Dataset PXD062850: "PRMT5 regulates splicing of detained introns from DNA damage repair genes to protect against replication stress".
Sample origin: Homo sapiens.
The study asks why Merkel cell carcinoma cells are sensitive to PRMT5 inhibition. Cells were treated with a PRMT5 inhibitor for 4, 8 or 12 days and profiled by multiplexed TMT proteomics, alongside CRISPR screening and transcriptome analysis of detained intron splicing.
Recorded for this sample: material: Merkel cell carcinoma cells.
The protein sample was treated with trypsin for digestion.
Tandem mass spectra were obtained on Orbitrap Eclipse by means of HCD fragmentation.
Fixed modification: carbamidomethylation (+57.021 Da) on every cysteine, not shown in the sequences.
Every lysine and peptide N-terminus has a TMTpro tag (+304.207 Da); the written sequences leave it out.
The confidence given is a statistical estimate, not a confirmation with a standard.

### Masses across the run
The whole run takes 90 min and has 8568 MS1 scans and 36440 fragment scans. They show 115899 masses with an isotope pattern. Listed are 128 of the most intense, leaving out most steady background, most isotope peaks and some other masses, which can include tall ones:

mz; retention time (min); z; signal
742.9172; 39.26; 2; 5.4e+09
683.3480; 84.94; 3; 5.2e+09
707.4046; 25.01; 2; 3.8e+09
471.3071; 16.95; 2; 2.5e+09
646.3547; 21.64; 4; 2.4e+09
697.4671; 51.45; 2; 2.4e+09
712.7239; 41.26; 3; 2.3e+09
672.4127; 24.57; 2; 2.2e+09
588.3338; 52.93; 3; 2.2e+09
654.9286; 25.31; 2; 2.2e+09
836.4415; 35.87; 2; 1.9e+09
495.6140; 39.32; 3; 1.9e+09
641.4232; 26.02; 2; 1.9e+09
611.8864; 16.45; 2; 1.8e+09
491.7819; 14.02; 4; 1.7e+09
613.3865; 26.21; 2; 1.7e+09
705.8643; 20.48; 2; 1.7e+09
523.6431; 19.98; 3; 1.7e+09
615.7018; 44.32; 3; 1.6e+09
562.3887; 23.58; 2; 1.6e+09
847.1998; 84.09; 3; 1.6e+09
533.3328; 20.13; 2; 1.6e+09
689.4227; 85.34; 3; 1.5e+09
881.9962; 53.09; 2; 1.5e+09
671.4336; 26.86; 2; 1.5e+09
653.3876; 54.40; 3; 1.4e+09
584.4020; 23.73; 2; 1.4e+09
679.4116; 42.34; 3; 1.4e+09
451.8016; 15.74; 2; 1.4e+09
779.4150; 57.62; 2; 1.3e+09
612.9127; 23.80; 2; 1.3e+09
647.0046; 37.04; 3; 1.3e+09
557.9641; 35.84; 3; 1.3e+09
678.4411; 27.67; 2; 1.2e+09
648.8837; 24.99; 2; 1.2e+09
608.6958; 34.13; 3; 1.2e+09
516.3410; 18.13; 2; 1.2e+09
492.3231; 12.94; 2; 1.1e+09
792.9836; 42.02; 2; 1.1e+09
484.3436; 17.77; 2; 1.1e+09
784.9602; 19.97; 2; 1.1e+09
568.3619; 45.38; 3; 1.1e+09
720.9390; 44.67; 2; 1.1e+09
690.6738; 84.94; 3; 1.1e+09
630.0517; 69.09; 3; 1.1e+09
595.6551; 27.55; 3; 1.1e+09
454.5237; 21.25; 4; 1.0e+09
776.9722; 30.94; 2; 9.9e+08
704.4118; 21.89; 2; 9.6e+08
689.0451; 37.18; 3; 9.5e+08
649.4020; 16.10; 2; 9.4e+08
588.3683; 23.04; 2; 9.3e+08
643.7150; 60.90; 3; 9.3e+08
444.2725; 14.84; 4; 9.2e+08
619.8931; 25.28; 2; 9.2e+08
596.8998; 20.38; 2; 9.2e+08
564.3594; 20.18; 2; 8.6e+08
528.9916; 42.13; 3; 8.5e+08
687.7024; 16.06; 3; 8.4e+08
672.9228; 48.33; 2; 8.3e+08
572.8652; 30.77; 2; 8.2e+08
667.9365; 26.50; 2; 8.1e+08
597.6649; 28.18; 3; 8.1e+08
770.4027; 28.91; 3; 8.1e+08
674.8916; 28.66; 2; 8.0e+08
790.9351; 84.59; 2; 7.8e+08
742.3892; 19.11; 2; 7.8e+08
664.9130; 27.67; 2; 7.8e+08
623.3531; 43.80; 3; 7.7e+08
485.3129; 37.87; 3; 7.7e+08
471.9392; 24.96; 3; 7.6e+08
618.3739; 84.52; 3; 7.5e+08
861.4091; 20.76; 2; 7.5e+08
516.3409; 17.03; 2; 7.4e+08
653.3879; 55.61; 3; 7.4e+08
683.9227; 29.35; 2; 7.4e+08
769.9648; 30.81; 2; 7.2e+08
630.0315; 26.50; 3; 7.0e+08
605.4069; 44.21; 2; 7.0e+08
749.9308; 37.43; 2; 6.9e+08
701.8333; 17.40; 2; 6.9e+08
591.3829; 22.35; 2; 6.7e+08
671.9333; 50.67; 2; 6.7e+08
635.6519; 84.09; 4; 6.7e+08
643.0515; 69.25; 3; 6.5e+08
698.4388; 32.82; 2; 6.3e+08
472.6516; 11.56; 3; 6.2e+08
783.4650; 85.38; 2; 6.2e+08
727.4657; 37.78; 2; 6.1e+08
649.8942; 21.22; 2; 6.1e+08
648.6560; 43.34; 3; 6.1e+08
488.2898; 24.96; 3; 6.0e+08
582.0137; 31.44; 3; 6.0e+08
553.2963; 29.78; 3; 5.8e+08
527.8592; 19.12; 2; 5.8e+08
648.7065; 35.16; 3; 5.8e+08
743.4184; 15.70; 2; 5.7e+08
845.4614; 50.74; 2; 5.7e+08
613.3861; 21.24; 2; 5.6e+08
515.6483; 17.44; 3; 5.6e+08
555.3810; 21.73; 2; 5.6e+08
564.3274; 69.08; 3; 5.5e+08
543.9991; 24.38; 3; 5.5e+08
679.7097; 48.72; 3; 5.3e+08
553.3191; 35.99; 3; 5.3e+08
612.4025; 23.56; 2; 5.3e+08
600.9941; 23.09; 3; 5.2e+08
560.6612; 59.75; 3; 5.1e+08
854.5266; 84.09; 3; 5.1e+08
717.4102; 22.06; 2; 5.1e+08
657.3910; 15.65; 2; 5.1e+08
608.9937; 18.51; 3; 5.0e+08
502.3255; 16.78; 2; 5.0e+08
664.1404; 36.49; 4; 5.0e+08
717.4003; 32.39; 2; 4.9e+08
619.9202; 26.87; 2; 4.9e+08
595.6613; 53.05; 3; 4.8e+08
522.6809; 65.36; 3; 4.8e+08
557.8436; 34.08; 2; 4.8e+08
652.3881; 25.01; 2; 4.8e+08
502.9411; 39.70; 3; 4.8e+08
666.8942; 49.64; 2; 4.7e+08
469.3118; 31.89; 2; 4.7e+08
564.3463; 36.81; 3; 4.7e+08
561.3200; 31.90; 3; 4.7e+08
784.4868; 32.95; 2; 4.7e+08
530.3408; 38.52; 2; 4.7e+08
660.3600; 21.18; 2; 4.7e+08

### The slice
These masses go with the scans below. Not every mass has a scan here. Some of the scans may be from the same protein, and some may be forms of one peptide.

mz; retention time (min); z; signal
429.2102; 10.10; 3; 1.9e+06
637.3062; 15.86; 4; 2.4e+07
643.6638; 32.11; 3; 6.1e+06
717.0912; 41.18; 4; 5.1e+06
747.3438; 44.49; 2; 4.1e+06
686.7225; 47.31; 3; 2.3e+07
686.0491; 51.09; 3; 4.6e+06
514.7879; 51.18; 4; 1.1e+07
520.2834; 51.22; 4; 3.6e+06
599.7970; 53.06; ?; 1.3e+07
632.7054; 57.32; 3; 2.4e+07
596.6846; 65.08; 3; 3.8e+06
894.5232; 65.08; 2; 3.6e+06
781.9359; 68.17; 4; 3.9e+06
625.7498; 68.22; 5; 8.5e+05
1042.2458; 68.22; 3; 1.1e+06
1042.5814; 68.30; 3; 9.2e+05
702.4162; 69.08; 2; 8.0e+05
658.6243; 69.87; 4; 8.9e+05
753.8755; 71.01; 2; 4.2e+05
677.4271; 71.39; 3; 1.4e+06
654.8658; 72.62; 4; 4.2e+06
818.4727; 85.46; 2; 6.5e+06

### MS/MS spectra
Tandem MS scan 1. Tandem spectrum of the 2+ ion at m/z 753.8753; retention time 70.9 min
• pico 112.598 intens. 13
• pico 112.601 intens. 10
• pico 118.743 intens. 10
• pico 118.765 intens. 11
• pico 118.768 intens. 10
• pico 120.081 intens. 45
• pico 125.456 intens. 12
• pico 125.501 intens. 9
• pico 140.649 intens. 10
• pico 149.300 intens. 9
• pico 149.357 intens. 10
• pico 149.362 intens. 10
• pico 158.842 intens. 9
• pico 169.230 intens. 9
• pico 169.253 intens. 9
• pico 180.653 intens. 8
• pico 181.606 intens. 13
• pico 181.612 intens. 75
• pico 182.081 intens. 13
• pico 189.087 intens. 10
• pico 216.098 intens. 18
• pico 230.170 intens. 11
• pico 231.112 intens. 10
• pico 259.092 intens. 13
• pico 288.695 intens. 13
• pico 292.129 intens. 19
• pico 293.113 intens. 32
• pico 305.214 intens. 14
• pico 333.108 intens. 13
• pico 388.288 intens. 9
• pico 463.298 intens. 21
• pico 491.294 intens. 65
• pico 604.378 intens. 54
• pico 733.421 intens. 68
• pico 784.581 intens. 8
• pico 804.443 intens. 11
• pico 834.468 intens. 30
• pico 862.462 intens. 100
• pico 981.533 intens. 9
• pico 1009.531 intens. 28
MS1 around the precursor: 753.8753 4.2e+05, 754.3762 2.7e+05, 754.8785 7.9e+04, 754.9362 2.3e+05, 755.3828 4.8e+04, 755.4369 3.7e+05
Labelled peaks:
182.08 → y1
491.29 → b1
604.38 → b2
733.42 → b3
862.46 → b4
1009.53 → b5
292.13 → y2-H2O
293.11 → y2-NH3
463.30 → a1
834.47 → a4
981.53 → a5
189.09 → internal TS
216.10 → internal SQ
259.09 → internal EE
120.08 → immonium F
305.21 → intact tag
What it could be:
1) WLEEFTSQY, 99%
Source protein: Ubiquitin carboxyl-terminal hydrolase 30 (USP30, Q70CQ3)

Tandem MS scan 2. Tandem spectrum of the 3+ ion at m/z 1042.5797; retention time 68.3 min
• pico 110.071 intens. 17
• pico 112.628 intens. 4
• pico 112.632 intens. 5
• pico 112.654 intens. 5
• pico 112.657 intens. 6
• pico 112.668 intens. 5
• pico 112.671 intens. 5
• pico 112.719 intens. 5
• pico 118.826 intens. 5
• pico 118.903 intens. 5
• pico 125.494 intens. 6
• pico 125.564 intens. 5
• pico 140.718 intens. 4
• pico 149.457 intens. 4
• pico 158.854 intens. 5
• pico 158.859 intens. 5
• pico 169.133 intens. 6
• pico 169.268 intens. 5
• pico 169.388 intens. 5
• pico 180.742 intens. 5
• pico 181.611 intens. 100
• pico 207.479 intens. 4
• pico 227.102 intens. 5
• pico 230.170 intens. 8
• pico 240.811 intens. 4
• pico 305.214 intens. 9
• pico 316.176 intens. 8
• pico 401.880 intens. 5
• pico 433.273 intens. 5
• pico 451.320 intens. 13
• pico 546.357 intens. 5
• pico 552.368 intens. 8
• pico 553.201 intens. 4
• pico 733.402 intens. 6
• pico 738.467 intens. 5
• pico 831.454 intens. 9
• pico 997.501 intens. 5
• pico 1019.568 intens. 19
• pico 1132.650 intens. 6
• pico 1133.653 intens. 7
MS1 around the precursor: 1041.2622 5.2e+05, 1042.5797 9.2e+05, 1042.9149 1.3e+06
Labelled peaks:
451.32 → y1
552.37 → y2
738.47 → y4
433.27 → b1
546.36 → b2
1019.57 → b7
1132.65 → b8
831.45 → b5-H2O
110.07 → immonium H
305.21 → intact tag
1133.65 → b8 13C
What it could be:
1) QLDSTIGIHPVCAEVFTTLSVTK isolated at M+1, 90%
Source protein: Thioredoxin reductase 1, cytoplasmic (TXNRD1, Q16881)

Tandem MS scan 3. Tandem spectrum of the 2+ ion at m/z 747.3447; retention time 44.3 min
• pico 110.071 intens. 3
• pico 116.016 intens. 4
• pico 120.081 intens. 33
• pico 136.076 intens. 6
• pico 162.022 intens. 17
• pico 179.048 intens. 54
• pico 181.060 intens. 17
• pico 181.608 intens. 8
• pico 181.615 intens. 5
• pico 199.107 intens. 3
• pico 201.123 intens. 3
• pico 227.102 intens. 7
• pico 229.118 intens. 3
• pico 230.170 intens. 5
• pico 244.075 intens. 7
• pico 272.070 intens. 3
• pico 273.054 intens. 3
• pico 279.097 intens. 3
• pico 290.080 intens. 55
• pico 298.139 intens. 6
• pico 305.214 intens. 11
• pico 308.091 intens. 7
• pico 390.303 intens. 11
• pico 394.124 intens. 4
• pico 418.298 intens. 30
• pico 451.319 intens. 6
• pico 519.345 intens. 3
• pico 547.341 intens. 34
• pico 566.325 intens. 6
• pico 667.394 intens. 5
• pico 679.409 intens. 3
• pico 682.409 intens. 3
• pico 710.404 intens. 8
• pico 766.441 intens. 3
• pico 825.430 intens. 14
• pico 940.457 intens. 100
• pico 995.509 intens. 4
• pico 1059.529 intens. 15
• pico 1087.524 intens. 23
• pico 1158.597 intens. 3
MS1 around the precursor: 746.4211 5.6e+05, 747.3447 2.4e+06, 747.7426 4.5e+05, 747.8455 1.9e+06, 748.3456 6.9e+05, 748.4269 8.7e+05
Labelled peaks:
179.05 → y1
308.09 → y2
418.30 → b1
547.34 → b2
710.40 → b3
825.43 → b4
940.46 → b5
1087.52 → b6
290.08 → y2-H2O
390.30 → a1
519.35 → a2
682.41 → a3
1059.53 → a6
201.12 → internal VE-CO
229.12 → internal VE
279.10 → internal YD
394.12 → internal YDD
120.08 → immonium F
136.08 → immonium Y
305.21 → intact tag
What it could be:
1) IEYDDFVEC, 99%
Source protein: NADH dehydrogenase [ubiquinone] iron-sulfur protein 5 (NDUFS5, O43920)

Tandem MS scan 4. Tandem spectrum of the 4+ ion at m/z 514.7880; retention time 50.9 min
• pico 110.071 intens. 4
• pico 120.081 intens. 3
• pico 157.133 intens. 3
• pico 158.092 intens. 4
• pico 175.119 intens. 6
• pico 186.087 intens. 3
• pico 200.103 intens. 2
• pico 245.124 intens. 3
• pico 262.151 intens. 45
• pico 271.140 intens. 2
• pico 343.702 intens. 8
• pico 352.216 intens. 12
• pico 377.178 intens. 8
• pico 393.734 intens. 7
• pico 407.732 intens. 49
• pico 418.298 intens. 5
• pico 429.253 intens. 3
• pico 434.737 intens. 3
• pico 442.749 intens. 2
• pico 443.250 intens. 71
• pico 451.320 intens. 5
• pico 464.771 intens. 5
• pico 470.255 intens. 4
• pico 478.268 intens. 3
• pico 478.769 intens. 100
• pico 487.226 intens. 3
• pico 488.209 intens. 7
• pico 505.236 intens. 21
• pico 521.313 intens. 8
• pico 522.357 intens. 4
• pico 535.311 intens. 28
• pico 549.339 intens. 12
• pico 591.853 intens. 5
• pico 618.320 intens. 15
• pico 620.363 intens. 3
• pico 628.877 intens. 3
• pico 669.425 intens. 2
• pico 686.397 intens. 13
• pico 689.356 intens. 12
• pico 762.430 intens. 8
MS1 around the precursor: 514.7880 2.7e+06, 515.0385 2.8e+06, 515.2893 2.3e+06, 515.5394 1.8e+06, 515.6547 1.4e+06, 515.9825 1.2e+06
Labelled peaks:
175.12 → y1
262.15 → y2
377.18 → y3
505.24 → y4
618.32 → y5
689.36 → y6
418.30 → b1
549.34 → b2
686.40 → b3
343.70 → b3++
407.73 → b4++
443.25 → b5++
478.77 → b6++
535.31 → b7++
591.85 → b8++
620.36 → b9++
158.09 → y1-NH3
245.12 → y2-NH3
487.23 → y4-H2O
488.21 → y4-NH3
434.74 → b5-NH3++
470.26 → b6-NH3++
186.09 → internal GQ
200.10 → internal QA
271.14 → internal QAA
110.07 → immonium H
What it could be:
1) LMHQAALLGQALQDSR, 99%
Source protein: Thioredoxin reductase 1, cytoplasmic (TXNRD1, Q16881)

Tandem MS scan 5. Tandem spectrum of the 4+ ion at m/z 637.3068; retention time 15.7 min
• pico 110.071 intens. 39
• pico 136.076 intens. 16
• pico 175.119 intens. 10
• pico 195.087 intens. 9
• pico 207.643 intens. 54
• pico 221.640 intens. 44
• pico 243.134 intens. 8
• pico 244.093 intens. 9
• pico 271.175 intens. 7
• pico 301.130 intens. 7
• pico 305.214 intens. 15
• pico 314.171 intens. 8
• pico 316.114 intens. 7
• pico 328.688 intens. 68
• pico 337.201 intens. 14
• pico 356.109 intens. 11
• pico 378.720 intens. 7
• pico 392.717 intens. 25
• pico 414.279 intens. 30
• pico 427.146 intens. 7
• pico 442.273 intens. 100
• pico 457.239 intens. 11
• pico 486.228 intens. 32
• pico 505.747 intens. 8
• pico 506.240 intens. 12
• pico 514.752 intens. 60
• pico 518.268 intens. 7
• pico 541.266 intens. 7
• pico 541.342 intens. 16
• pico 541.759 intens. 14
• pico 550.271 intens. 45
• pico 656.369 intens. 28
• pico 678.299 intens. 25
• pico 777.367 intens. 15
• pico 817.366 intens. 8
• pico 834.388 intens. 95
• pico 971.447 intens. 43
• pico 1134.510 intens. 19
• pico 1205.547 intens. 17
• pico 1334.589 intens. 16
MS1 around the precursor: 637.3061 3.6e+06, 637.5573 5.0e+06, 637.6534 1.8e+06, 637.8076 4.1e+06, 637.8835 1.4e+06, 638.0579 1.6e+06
Labelled peaks:
175.12 → y1
518.27 → y4
678.30 → y5
777.37 → y6
834.39 → y7
971.45 → y8
486.23 → y8++
1134.51 → y9
1205.55 → y10
1334.59 → y11
817.37 → y14++
442.27 → b1
221.64 → b1++
541.34 → b2
271.18 → b2++
656.37 → b3
328.69 → b3++
392.72 → b4++
457.24 → b5++
514.75 → b6++
550.27 → b7++
505.75 → b6-H2O++
506.24 → b6-NH3++
541.27 → b7-H2O++
541.76 → b7-NH3++
414.28 → a1
195.09 → internal HG
243.13 → internal IE
244.09 → internal DQ
301.13 → internal YH
314.17 → internal AIE
316.11 → internal EDA
110.07 → immonium H
136.08 → immonium Y
305.21 → intact tag
What it could be:
1) HVDQEDAIEAYHGVCQTNR, 99%
Source protein: a variant or close relative of Unconventional myosin-Vb (MYO5B, Q9ULV0)

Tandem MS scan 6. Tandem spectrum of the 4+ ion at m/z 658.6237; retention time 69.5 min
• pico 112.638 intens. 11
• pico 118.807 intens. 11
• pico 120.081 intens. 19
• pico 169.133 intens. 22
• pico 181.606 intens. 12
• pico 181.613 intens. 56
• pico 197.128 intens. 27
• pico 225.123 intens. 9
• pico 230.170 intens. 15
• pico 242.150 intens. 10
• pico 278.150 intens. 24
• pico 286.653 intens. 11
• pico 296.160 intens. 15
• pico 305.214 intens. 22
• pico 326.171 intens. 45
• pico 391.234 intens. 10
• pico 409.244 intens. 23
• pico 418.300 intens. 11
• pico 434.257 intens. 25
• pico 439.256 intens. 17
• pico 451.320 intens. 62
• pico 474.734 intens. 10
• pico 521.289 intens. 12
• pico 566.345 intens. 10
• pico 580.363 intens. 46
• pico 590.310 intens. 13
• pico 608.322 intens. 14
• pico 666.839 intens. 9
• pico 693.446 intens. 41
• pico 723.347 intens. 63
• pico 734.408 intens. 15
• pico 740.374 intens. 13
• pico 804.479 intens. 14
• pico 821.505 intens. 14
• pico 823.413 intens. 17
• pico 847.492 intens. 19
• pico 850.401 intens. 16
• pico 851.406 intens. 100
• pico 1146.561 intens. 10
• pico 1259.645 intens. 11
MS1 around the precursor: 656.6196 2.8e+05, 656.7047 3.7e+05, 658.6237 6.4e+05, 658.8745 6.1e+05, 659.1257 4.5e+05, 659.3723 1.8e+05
Labelled peaks:
451.32 → y1
580.36 → y2
693.45 → y3
821.51 → y4
434.26 → b1
521.29 → b2
608.32 → b3
723.35 → b4
851.41 → b5
1146.56 → b8
1259.65 → b9
804.48 → y4-NH3
590.31 → b3-H2O
823.41 → a5
169.13 → internal PV-CO
197.13 → internal PV
242.15 → internal LQ
278.15 → internal PPT-H2O
296.16 → internal PPT
326.17 → internal PVE
409.24 → internal PPTI
439.26 → internal IPVE
305.21 → intact tag
What it could be:
1) ESSDQPPTIPVEILQLEK, 99%
Source protein: Glutathione S-transferase C-terminal domain-containing protein (GSTCD, Q8NEC7)

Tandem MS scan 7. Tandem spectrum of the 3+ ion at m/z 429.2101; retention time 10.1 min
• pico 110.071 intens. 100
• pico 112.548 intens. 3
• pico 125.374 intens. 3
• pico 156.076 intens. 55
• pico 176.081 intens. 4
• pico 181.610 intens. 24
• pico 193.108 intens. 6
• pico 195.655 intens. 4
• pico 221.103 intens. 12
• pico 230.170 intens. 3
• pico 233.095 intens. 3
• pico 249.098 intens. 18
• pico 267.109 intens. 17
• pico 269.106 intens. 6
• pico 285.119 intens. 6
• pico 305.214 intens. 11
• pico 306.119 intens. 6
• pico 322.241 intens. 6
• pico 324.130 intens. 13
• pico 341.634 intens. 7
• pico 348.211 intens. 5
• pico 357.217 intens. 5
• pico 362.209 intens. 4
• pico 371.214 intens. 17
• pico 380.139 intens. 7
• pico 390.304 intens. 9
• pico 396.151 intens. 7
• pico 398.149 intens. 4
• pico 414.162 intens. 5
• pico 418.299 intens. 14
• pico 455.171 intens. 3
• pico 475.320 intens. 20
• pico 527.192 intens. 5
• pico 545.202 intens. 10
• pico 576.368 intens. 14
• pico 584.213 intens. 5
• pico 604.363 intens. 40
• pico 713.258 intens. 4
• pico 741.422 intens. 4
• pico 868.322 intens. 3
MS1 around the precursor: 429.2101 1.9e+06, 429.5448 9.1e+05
Labelled peaks:
156.08 → y1
285.12 → y2
414.16 → y3
545.20 → y4
341.63 → y5++
868.32 → y7
418.30 → b1
475.32 → b2
604.36 → b3
741.42 → b4
371.21 → b4++
267.11 → y2-H2O
396.15 → y3-H2O
527.19 → y4-H2O
362.21 → b4-H2O++
390.30 → a1
576.37 → a3
269.11 → internal HM
306.12 → internal GEH-H2O
324.13 → internal GEH
380.14 → internal EHM-H2O
398.15 → internal EHM
455.17 → internal GEHM
110.07 → immonium H
305.21 → intact tag
What it could be:
1) IGEHMEEH, 99%
Source protein: Thioredoxin reductase 1, cytoplasmic (TXNRD1, Q16881)

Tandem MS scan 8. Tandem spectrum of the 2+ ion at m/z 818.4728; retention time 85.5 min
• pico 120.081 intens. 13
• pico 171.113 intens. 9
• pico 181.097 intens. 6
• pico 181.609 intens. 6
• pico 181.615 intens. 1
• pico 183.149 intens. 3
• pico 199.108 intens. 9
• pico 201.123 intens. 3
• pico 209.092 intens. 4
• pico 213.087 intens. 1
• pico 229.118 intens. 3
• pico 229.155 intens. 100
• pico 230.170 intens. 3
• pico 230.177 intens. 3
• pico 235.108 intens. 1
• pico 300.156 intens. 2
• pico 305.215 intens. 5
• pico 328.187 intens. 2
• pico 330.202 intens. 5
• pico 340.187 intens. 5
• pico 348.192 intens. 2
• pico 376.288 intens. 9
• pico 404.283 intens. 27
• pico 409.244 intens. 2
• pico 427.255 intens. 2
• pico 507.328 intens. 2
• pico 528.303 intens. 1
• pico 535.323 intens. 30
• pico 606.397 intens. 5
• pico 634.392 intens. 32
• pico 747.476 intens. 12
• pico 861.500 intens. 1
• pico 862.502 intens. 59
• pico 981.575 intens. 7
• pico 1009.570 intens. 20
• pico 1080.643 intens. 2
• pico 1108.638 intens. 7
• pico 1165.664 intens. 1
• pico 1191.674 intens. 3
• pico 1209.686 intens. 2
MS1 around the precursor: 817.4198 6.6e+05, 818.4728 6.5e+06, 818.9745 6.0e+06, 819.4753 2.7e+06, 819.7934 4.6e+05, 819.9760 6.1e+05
Labelled peaks:
229.16 → y2
330.20 → y3
427.26 → y4
528.30 → y5
404.28 → b1
535.32 → b2
634.39 → b3
747.48 → b4
862.50 → b5
1009.57 → b6
1108.64 → b7
1209.69 → b8
409.24 → y4-H2O
1191.67 → b8-H2O
376.29 → a1
507.33 → a2
606.40 → a3
981.58 → a6
1080.64 → a7
171.11 → internal TP-CO
181.10 → internal TP-H2O
199.11 → internal TP
201.12 → internal VT
229.12 → internal LD
300.16 → internal TPT
328.19 → internal VLD
348.19 → internal FVT
120.08 → immonium F
305.22 → intact tag
What it could be:
1) VMVLDFVTPTPL, 99%
Source protein: Thioredoxin reductase 1, cytoplasmic (TXNRD1, Q16881)

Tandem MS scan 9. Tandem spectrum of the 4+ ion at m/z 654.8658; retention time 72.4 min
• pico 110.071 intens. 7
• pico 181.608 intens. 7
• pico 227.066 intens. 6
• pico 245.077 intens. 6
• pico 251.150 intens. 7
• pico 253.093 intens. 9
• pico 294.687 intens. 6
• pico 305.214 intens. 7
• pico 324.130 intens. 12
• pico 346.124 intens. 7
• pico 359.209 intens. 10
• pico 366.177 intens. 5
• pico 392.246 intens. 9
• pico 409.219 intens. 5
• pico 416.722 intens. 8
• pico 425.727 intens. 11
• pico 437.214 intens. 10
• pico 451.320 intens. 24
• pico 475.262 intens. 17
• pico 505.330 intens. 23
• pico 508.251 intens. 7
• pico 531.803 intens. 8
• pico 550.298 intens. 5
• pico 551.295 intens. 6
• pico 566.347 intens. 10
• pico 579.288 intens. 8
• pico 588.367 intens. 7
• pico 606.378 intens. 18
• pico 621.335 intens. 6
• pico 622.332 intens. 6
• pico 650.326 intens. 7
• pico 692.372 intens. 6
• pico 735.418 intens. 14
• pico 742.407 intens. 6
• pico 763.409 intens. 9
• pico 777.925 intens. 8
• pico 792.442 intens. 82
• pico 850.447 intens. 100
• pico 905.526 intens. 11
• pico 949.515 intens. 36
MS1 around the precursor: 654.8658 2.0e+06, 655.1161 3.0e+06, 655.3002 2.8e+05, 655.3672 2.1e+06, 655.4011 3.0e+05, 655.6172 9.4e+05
Labelled peaks:
451.32 → y1
566.35 → y2
792.44 → y4
905.53 → y5
742.41 → y11++
777.93 → y12++
392.25 → b1
505.33 → b2
606.38 → b3
735.42 → b4
850.45 → b5
949.52 → b6
588.37 → b3-H2O
227.07 → internal ED-H2O
245.08 → internal ED
251.15 → internal HL
253.09 → internal DH
324.13 → internal ADH
346.12 → internal TED
366.18 → internal DHL
437.21 → internal LADH
110.07 → immonium H
305.21 → intact tag
What it could be:
1) SLTEDVLAAALADHLPEDK, 99%
Source protein: GPI-anchor transamidase component PIGS (PIGS, Q96S52)

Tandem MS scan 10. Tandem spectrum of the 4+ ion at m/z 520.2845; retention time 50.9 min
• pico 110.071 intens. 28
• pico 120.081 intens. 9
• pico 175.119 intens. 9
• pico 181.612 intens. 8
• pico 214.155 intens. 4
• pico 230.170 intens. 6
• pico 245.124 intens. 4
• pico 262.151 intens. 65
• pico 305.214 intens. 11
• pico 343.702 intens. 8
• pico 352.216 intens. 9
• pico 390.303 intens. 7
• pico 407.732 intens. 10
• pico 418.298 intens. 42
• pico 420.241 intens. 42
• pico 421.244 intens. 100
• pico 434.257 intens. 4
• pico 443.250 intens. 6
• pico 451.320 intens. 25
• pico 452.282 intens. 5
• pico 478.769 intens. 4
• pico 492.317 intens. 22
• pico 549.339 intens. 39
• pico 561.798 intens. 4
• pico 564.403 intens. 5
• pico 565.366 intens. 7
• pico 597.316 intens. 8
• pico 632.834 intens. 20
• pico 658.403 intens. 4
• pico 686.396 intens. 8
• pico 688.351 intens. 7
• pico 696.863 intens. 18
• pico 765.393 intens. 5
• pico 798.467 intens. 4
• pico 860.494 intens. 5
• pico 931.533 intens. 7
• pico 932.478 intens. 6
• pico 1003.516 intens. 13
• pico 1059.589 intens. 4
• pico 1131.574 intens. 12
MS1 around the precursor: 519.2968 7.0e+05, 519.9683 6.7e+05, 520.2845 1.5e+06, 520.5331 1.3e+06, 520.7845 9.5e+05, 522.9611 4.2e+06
Against scan 4, the neutral mass is about 21.99 Da heavier. Recurring here: that scan's b2, b3, b3++, b4++, b5++, b6++, y1 and y2.
Labelled peaks:
175.12 → y1
262.15 → y2
561.80 → y10++
597.32 → y11++
632.83 → y12++
696.86 → y13++
765.39 → y14++
418.30 → b1
549.34 → b2
686.40 → b3
343.70 → b3++
407.73 → b4++
443.25 → b5++
478.77 → b6++
245.12 → y2-NH3
688.35 → y13-NH3++
390.30 → a1
658.40 → a3
110.07 → immonium H
305.21 → intact tag
What it could be:
1) LMHQAALLGQALQDSR with a sodium ion in place of a proton (+21.982 Da); the site is not settled, 90%
Source protein: Thioredoxin reductase 1, cytoplasmic (TXNRD1, Q16881)

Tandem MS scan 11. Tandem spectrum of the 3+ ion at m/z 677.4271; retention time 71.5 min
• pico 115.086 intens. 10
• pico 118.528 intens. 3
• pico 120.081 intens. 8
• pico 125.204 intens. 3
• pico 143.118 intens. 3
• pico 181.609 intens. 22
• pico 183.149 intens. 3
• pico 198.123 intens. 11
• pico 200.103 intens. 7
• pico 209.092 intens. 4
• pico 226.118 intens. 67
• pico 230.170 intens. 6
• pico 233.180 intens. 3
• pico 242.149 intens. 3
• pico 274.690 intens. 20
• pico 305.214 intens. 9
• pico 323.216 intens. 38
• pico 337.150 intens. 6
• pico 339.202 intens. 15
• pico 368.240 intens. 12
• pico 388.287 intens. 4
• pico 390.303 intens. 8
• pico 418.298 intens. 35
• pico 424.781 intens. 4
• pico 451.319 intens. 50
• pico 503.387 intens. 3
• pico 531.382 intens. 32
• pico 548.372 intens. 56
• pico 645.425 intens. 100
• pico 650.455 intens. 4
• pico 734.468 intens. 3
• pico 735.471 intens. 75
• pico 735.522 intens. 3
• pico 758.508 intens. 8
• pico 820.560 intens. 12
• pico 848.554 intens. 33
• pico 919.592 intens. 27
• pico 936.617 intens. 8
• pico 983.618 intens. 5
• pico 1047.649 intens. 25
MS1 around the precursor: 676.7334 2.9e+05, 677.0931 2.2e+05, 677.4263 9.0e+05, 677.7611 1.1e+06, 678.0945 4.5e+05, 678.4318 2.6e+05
Labelled peaks:
451.32 → y1
548.37 → y2
274.69 → y2++
645.43 → y3
323.22 → y3++
758.51 → y4
983.62 → y6
418.30 → b1
531.38 → b2
735.47 → b4
848.55 → b5
919.59 → b6
1047.65 → b7
390.30 → a1
503.39 → a2
650.46 → a3
820.56 → a5
198.12 → internal QP-CO
200.10 → internal AQ
226.12 → internal QP
242.15 → internal QL
339.20 → internal PQL
120.08 → immonium F
305.21 → intact tag
What it could be:
1) LLFGIAQPQLPPK, 99%
Source protein: GPI-anchor transamidase component PIGS (PIGS, Q96S52)

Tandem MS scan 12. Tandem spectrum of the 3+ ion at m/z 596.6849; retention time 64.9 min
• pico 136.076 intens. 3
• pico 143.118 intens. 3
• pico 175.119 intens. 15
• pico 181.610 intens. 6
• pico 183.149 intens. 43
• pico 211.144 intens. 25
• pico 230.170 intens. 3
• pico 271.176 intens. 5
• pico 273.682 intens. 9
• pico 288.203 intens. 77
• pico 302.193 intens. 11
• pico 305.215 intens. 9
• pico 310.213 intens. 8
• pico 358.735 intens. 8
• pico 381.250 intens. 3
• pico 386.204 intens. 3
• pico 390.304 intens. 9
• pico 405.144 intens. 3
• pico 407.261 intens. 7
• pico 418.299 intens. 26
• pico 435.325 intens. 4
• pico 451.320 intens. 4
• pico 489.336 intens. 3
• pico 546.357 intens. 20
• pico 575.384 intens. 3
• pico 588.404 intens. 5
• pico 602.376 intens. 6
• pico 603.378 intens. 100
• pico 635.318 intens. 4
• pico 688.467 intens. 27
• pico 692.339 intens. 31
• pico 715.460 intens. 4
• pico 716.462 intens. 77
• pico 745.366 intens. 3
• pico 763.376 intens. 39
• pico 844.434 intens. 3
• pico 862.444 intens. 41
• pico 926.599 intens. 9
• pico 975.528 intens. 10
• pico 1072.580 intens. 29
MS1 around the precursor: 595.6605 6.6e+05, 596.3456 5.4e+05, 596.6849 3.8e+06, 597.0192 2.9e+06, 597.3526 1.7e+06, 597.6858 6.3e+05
Labelled peaks:
175.12 → y1
288.20 → y2
635.32 → y5
692.34 → y6
763.38 → y7
862.44 → y8
975.53 → y9
1072.58 → y10
418.30 → b1
546.36 → b2
603.38 → b3
716.46 → b4
926.60 → b6
271.18 → y2-NH3
386.20 → y3-NH3
745.37 → y7-H2O
844.43 → y8-H2O
390.30 → a1
575.38 → a3
688.47 → a4
183.15 → internal LP-CO
211.14 → internal LP
310.21 → internal PIV
381.25 → internal GLPI
405.14 → internal GTMD
305.22 → intact tag
What it could be:
1) LQGLPIVAGTMDIR, 99%
Source protein: RNA-binding protein 12 (RBM12, Q9NTZ6)

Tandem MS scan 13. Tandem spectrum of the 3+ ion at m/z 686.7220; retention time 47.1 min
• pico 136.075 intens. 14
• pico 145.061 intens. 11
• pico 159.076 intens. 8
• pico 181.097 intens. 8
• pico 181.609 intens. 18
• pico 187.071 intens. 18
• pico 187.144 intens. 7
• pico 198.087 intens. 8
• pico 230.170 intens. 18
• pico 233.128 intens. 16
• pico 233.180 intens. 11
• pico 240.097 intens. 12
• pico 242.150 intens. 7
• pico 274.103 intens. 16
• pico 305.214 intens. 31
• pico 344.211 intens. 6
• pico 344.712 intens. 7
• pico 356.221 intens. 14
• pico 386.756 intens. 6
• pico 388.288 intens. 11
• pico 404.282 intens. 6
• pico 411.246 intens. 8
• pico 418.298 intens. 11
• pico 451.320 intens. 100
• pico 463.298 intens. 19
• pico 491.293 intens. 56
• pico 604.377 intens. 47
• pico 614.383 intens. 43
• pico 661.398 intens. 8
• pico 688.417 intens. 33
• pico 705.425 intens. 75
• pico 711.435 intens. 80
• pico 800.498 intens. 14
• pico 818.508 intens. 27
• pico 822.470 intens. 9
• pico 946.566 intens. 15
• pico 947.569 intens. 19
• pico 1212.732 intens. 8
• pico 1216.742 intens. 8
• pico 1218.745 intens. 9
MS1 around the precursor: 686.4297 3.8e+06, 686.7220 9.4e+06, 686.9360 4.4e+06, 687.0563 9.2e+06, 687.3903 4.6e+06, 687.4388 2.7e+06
Labelled peaks:
451.32 → y1
614.38 → y2
711.44 → y3
356.22 → y3++
491.29 → b1
604.38 → b2
705.43 → b3
818.51 → b4
946.57 → b5
822.47 → y4-NH3
800.50 → b4-H2O
463.30 → a1
145.06 → internal SG
159.08 → internal GE-CO
187.07 → internal GE
242.15 → internal IQ
274.10 → internal SGE
136.08 → immonium Y
305.21 → intact tag
What it could be:
1) WLTIQSGEQPYK, 99%
Source protein: NADH dehydrogenase [ubiquinone] iron-sulfur protein 5 (NDUFS5, O43920)

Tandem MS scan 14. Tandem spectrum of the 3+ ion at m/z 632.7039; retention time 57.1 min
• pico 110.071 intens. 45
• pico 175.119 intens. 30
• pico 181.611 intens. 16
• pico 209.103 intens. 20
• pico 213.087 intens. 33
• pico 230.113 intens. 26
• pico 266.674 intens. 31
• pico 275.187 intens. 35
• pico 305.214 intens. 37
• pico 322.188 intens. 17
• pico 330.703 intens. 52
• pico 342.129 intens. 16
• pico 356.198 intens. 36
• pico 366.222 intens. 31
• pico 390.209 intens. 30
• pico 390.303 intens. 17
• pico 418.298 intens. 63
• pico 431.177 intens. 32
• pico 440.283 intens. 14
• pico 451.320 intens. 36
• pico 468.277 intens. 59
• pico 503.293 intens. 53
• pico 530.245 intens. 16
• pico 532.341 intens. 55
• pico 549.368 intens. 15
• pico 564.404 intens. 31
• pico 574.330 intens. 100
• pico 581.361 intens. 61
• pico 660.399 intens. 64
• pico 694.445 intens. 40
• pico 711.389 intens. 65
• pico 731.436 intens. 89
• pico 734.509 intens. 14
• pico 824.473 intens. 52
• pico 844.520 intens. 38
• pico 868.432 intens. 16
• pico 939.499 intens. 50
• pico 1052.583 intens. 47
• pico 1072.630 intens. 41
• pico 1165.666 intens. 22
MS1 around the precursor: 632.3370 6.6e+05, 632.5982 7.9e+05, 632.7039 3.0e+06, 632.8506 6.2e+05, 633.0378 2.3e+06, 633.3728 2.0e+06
Labelled peaks:
175.12 → y1
390.21 → y4
503.29 → y5
574.33 → y6
711.39 → y7
356.20 → y7++
824.47 → y8
939.50 → y9
1052.58 → y10
1165.67 → y11
418.30 → b1
532.34 → b2
660.40 → b3
731.44 → b4
844.52 → b5
1072.63 → b7
390.30 → a1
209.10 → internal HA
322.19 → internal LHA
110.07 → immonium H
305.21 → intact tag
What it could be:
1) LNQALLDLHALGSAR, 99%
Source protein: Ferritin light chain (FTL, P02792)

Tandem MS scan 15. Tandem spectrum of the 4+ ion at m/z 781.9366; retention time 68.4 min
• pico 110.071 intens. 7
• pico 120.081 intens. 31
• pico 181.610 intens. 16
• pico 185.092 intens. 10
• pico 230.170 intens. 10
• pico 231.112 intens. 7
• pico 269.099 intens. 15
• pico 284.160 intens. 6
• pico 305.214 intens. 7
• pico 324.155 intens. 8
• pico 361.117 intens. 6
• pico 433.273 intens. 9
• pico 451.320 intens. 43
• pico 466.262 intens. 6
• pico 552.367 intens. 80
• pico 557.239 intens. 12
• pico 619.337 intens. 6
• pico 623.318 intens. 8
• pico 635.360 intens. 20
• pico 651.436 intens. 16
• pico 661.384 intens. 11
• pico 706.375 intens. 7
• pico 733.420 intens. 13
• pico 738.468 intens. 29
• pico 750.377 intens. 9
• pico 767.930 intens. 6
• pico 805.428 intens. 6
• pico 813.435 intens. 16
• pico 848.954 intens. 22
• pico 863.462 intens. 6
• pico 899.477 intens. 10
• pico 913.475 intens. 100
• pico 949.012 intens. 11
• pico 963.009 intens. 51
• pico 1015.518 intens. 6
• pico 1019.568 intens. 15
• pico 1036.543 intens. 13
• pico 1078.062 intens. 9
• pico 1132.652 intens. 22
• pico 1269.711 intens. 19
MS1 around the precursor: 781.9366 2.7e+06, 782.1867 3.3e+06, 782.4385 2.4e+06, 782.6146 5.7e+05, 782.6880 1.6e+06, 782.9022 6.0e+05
Labelled peaks:
451.32 → y1
552.37 → y2
651.44 → y3
738.47 → y4
433.27 → b1
661.38 → b3
1019.57 → b7
1132.65 → b8
1269.71 → b9
635.36 → b9++
733.42 → b11++
813.44 → b12++
848.95 → b13++
913.48 → b14++
963.01 → b15++
1036.54 → b16++
1078.06 → b17-H2O++
361.12 → internal CAE
557.24 → internal PVCAE
110.07 → immonium H
120.08 → immonium F
305.21 → intact tag
What it could be:
1) QLDSTIGIHPVCAEVFTTLSVTK, 99%
Source protein: Thioredoxin reductase 1, cytoplasmic (TXNRD1, Q16881)

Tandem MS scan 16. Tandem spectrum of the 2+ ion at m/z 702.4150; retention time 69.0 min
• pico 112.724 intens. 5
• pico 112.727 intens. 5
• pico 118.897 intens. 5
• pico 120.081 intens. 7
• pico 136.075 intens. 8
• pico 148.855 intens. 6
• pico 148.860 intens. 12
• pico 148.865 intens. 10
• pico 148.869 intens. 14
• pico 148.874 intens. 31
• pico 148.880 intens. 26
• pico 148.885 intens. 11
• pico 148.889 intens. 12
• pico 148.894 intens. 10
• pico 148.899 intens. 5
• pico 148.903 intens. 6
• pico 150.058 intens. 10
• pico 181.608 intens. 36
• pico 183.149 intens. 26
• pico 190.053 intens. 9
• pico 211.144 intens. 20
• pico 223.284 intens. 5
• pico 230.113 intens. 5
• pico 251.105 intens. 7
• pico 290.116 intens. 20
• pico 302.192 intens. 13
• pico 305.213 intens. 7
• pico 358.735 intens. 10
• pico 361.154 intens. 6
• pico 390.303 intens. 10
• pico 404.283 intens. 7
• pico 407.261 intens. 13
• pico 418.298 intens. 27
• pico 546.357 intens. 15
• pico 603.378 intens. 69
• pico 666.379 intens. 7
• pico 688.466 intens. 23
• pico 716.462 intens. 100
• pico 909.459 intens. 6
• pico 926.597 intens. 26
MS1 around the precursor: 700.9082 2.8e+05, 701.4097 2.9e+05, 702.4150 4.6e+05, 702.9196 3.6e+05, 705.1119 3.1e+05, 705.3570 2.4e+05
Against scan 12, the neutral mass is about 384.22 Da lighter. Shared peaks include that scan's b1, b2, b3, b4 and b6. Moved by the same mass: scan 12's y5 to 251.11 (y2 here).
Labelled peaks:
150.06 → y1
251.11 → y2
418.30 → b1
546.36 → b2
603.38 → b3
716.46 → b4
926.60 → b6
290.12 → y3-H2O
361.15 → y4-H2O
390.30 → a1
688.47 → a4
183.15 → internal LP-CO
211.14 → internal LP
230.11 → internal AGT
305.21 → intact tag
What it could be:
1) LQGLPIVAGTM, 99%
Source protein: RNA-binding protein 12 (RBM12, Q9NTZ6)

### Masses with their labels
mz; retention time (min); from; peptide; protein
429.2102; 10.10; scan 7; IGEHMEEH; TXNRD1
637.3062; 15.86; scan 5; HVDQEDAIEAYHGVCQTNR; a variant or close relative of MYO5B
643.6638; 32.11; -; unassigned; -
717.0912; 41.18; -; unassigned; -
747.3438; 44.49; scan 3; IEYDDFVEC; NDUFS5
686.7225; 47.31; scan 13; WLTIQSGEQPYK; NDUFS5
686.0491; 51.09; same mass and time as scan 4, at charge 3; LMHQAALLGQALQDSR; TXNRD1
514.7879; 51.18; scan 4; LMHQAALLGQALQDSR; TXNRD1
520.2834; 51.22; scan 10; LMHQAALLGQALQDSR + a sodium ion in place of a proton (+21.982 Da) (site open); TXNRD1
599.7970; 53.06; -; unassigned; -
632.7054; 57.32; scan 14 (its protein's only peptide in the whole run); LNQALLDLHALGSAR; FTL (rests on one peptide)
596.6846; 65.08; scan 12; LQGLPIVAGTMDIR; RBM12
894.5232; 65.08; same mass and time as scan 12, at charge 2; LQGLPIVAGTMDIR; RBM12
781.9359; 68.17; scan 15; QLDSTIGIHPVCAEVFTTLSVTK; TXNRD1
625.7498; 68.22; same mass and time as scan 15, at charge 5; QLDSTIGIHPVCAEVFTTLSVTK; TXNRD1
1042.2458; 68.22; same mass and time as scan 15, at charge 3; QLDSTIGIHPVCAEVFTTLSVTK; TXNRD1
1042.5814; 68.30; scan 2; QLDSTIGIHPVCAEVFTTLSVTK isolated at M+1; TXNRD1
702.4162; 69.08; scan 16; LQGLPIVAGTM; RBM12
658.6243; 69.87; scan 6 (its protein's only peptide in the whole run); ESSDQPPTIPVEILQLEK; GSTCD (rests on one peptide)
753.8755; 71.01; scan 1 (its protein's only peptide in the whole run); WLEEFTSQY; USP30 (rests on one peptide)
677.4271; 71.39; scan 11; LLFGIAQPQLPPK; PIGS
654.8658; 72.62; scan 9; SLTEDVLAAALADHLPEDK; PIGS
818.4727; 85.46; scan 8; VMVLDFVTPTPL; TXNRD1

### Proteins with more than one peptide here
- Scans 2, 4, 7, 8, 10 and 15: 4 peptides of Thioredoxin reductase 1, cytoplasmic (TXNRD1, Q16881). These scans cover residues 188-199, 219-234, 386-393 and 614-636 of its 649 residues.
- Scans 3 and 13: 2 peptides of NADH dehydrogenase [ubiquinone] iron-sulfur protein 5 (NDUFS5, O43920). These scans cover residues 17-28 and 58-66 of its 106 residues.
- Scans 9 and 11: 2 peptides of GPI-anchor transamidase component PIGS (PIGS, Q96S52). These scans cover residues 194-212 and 395-407 of its 555 residues.
- Scans 12 and 16: 2 peptides of RNA-binding protein 12 (RBM12, Q9NTZ6). These scans cover residues 7-20 of its 932 residues.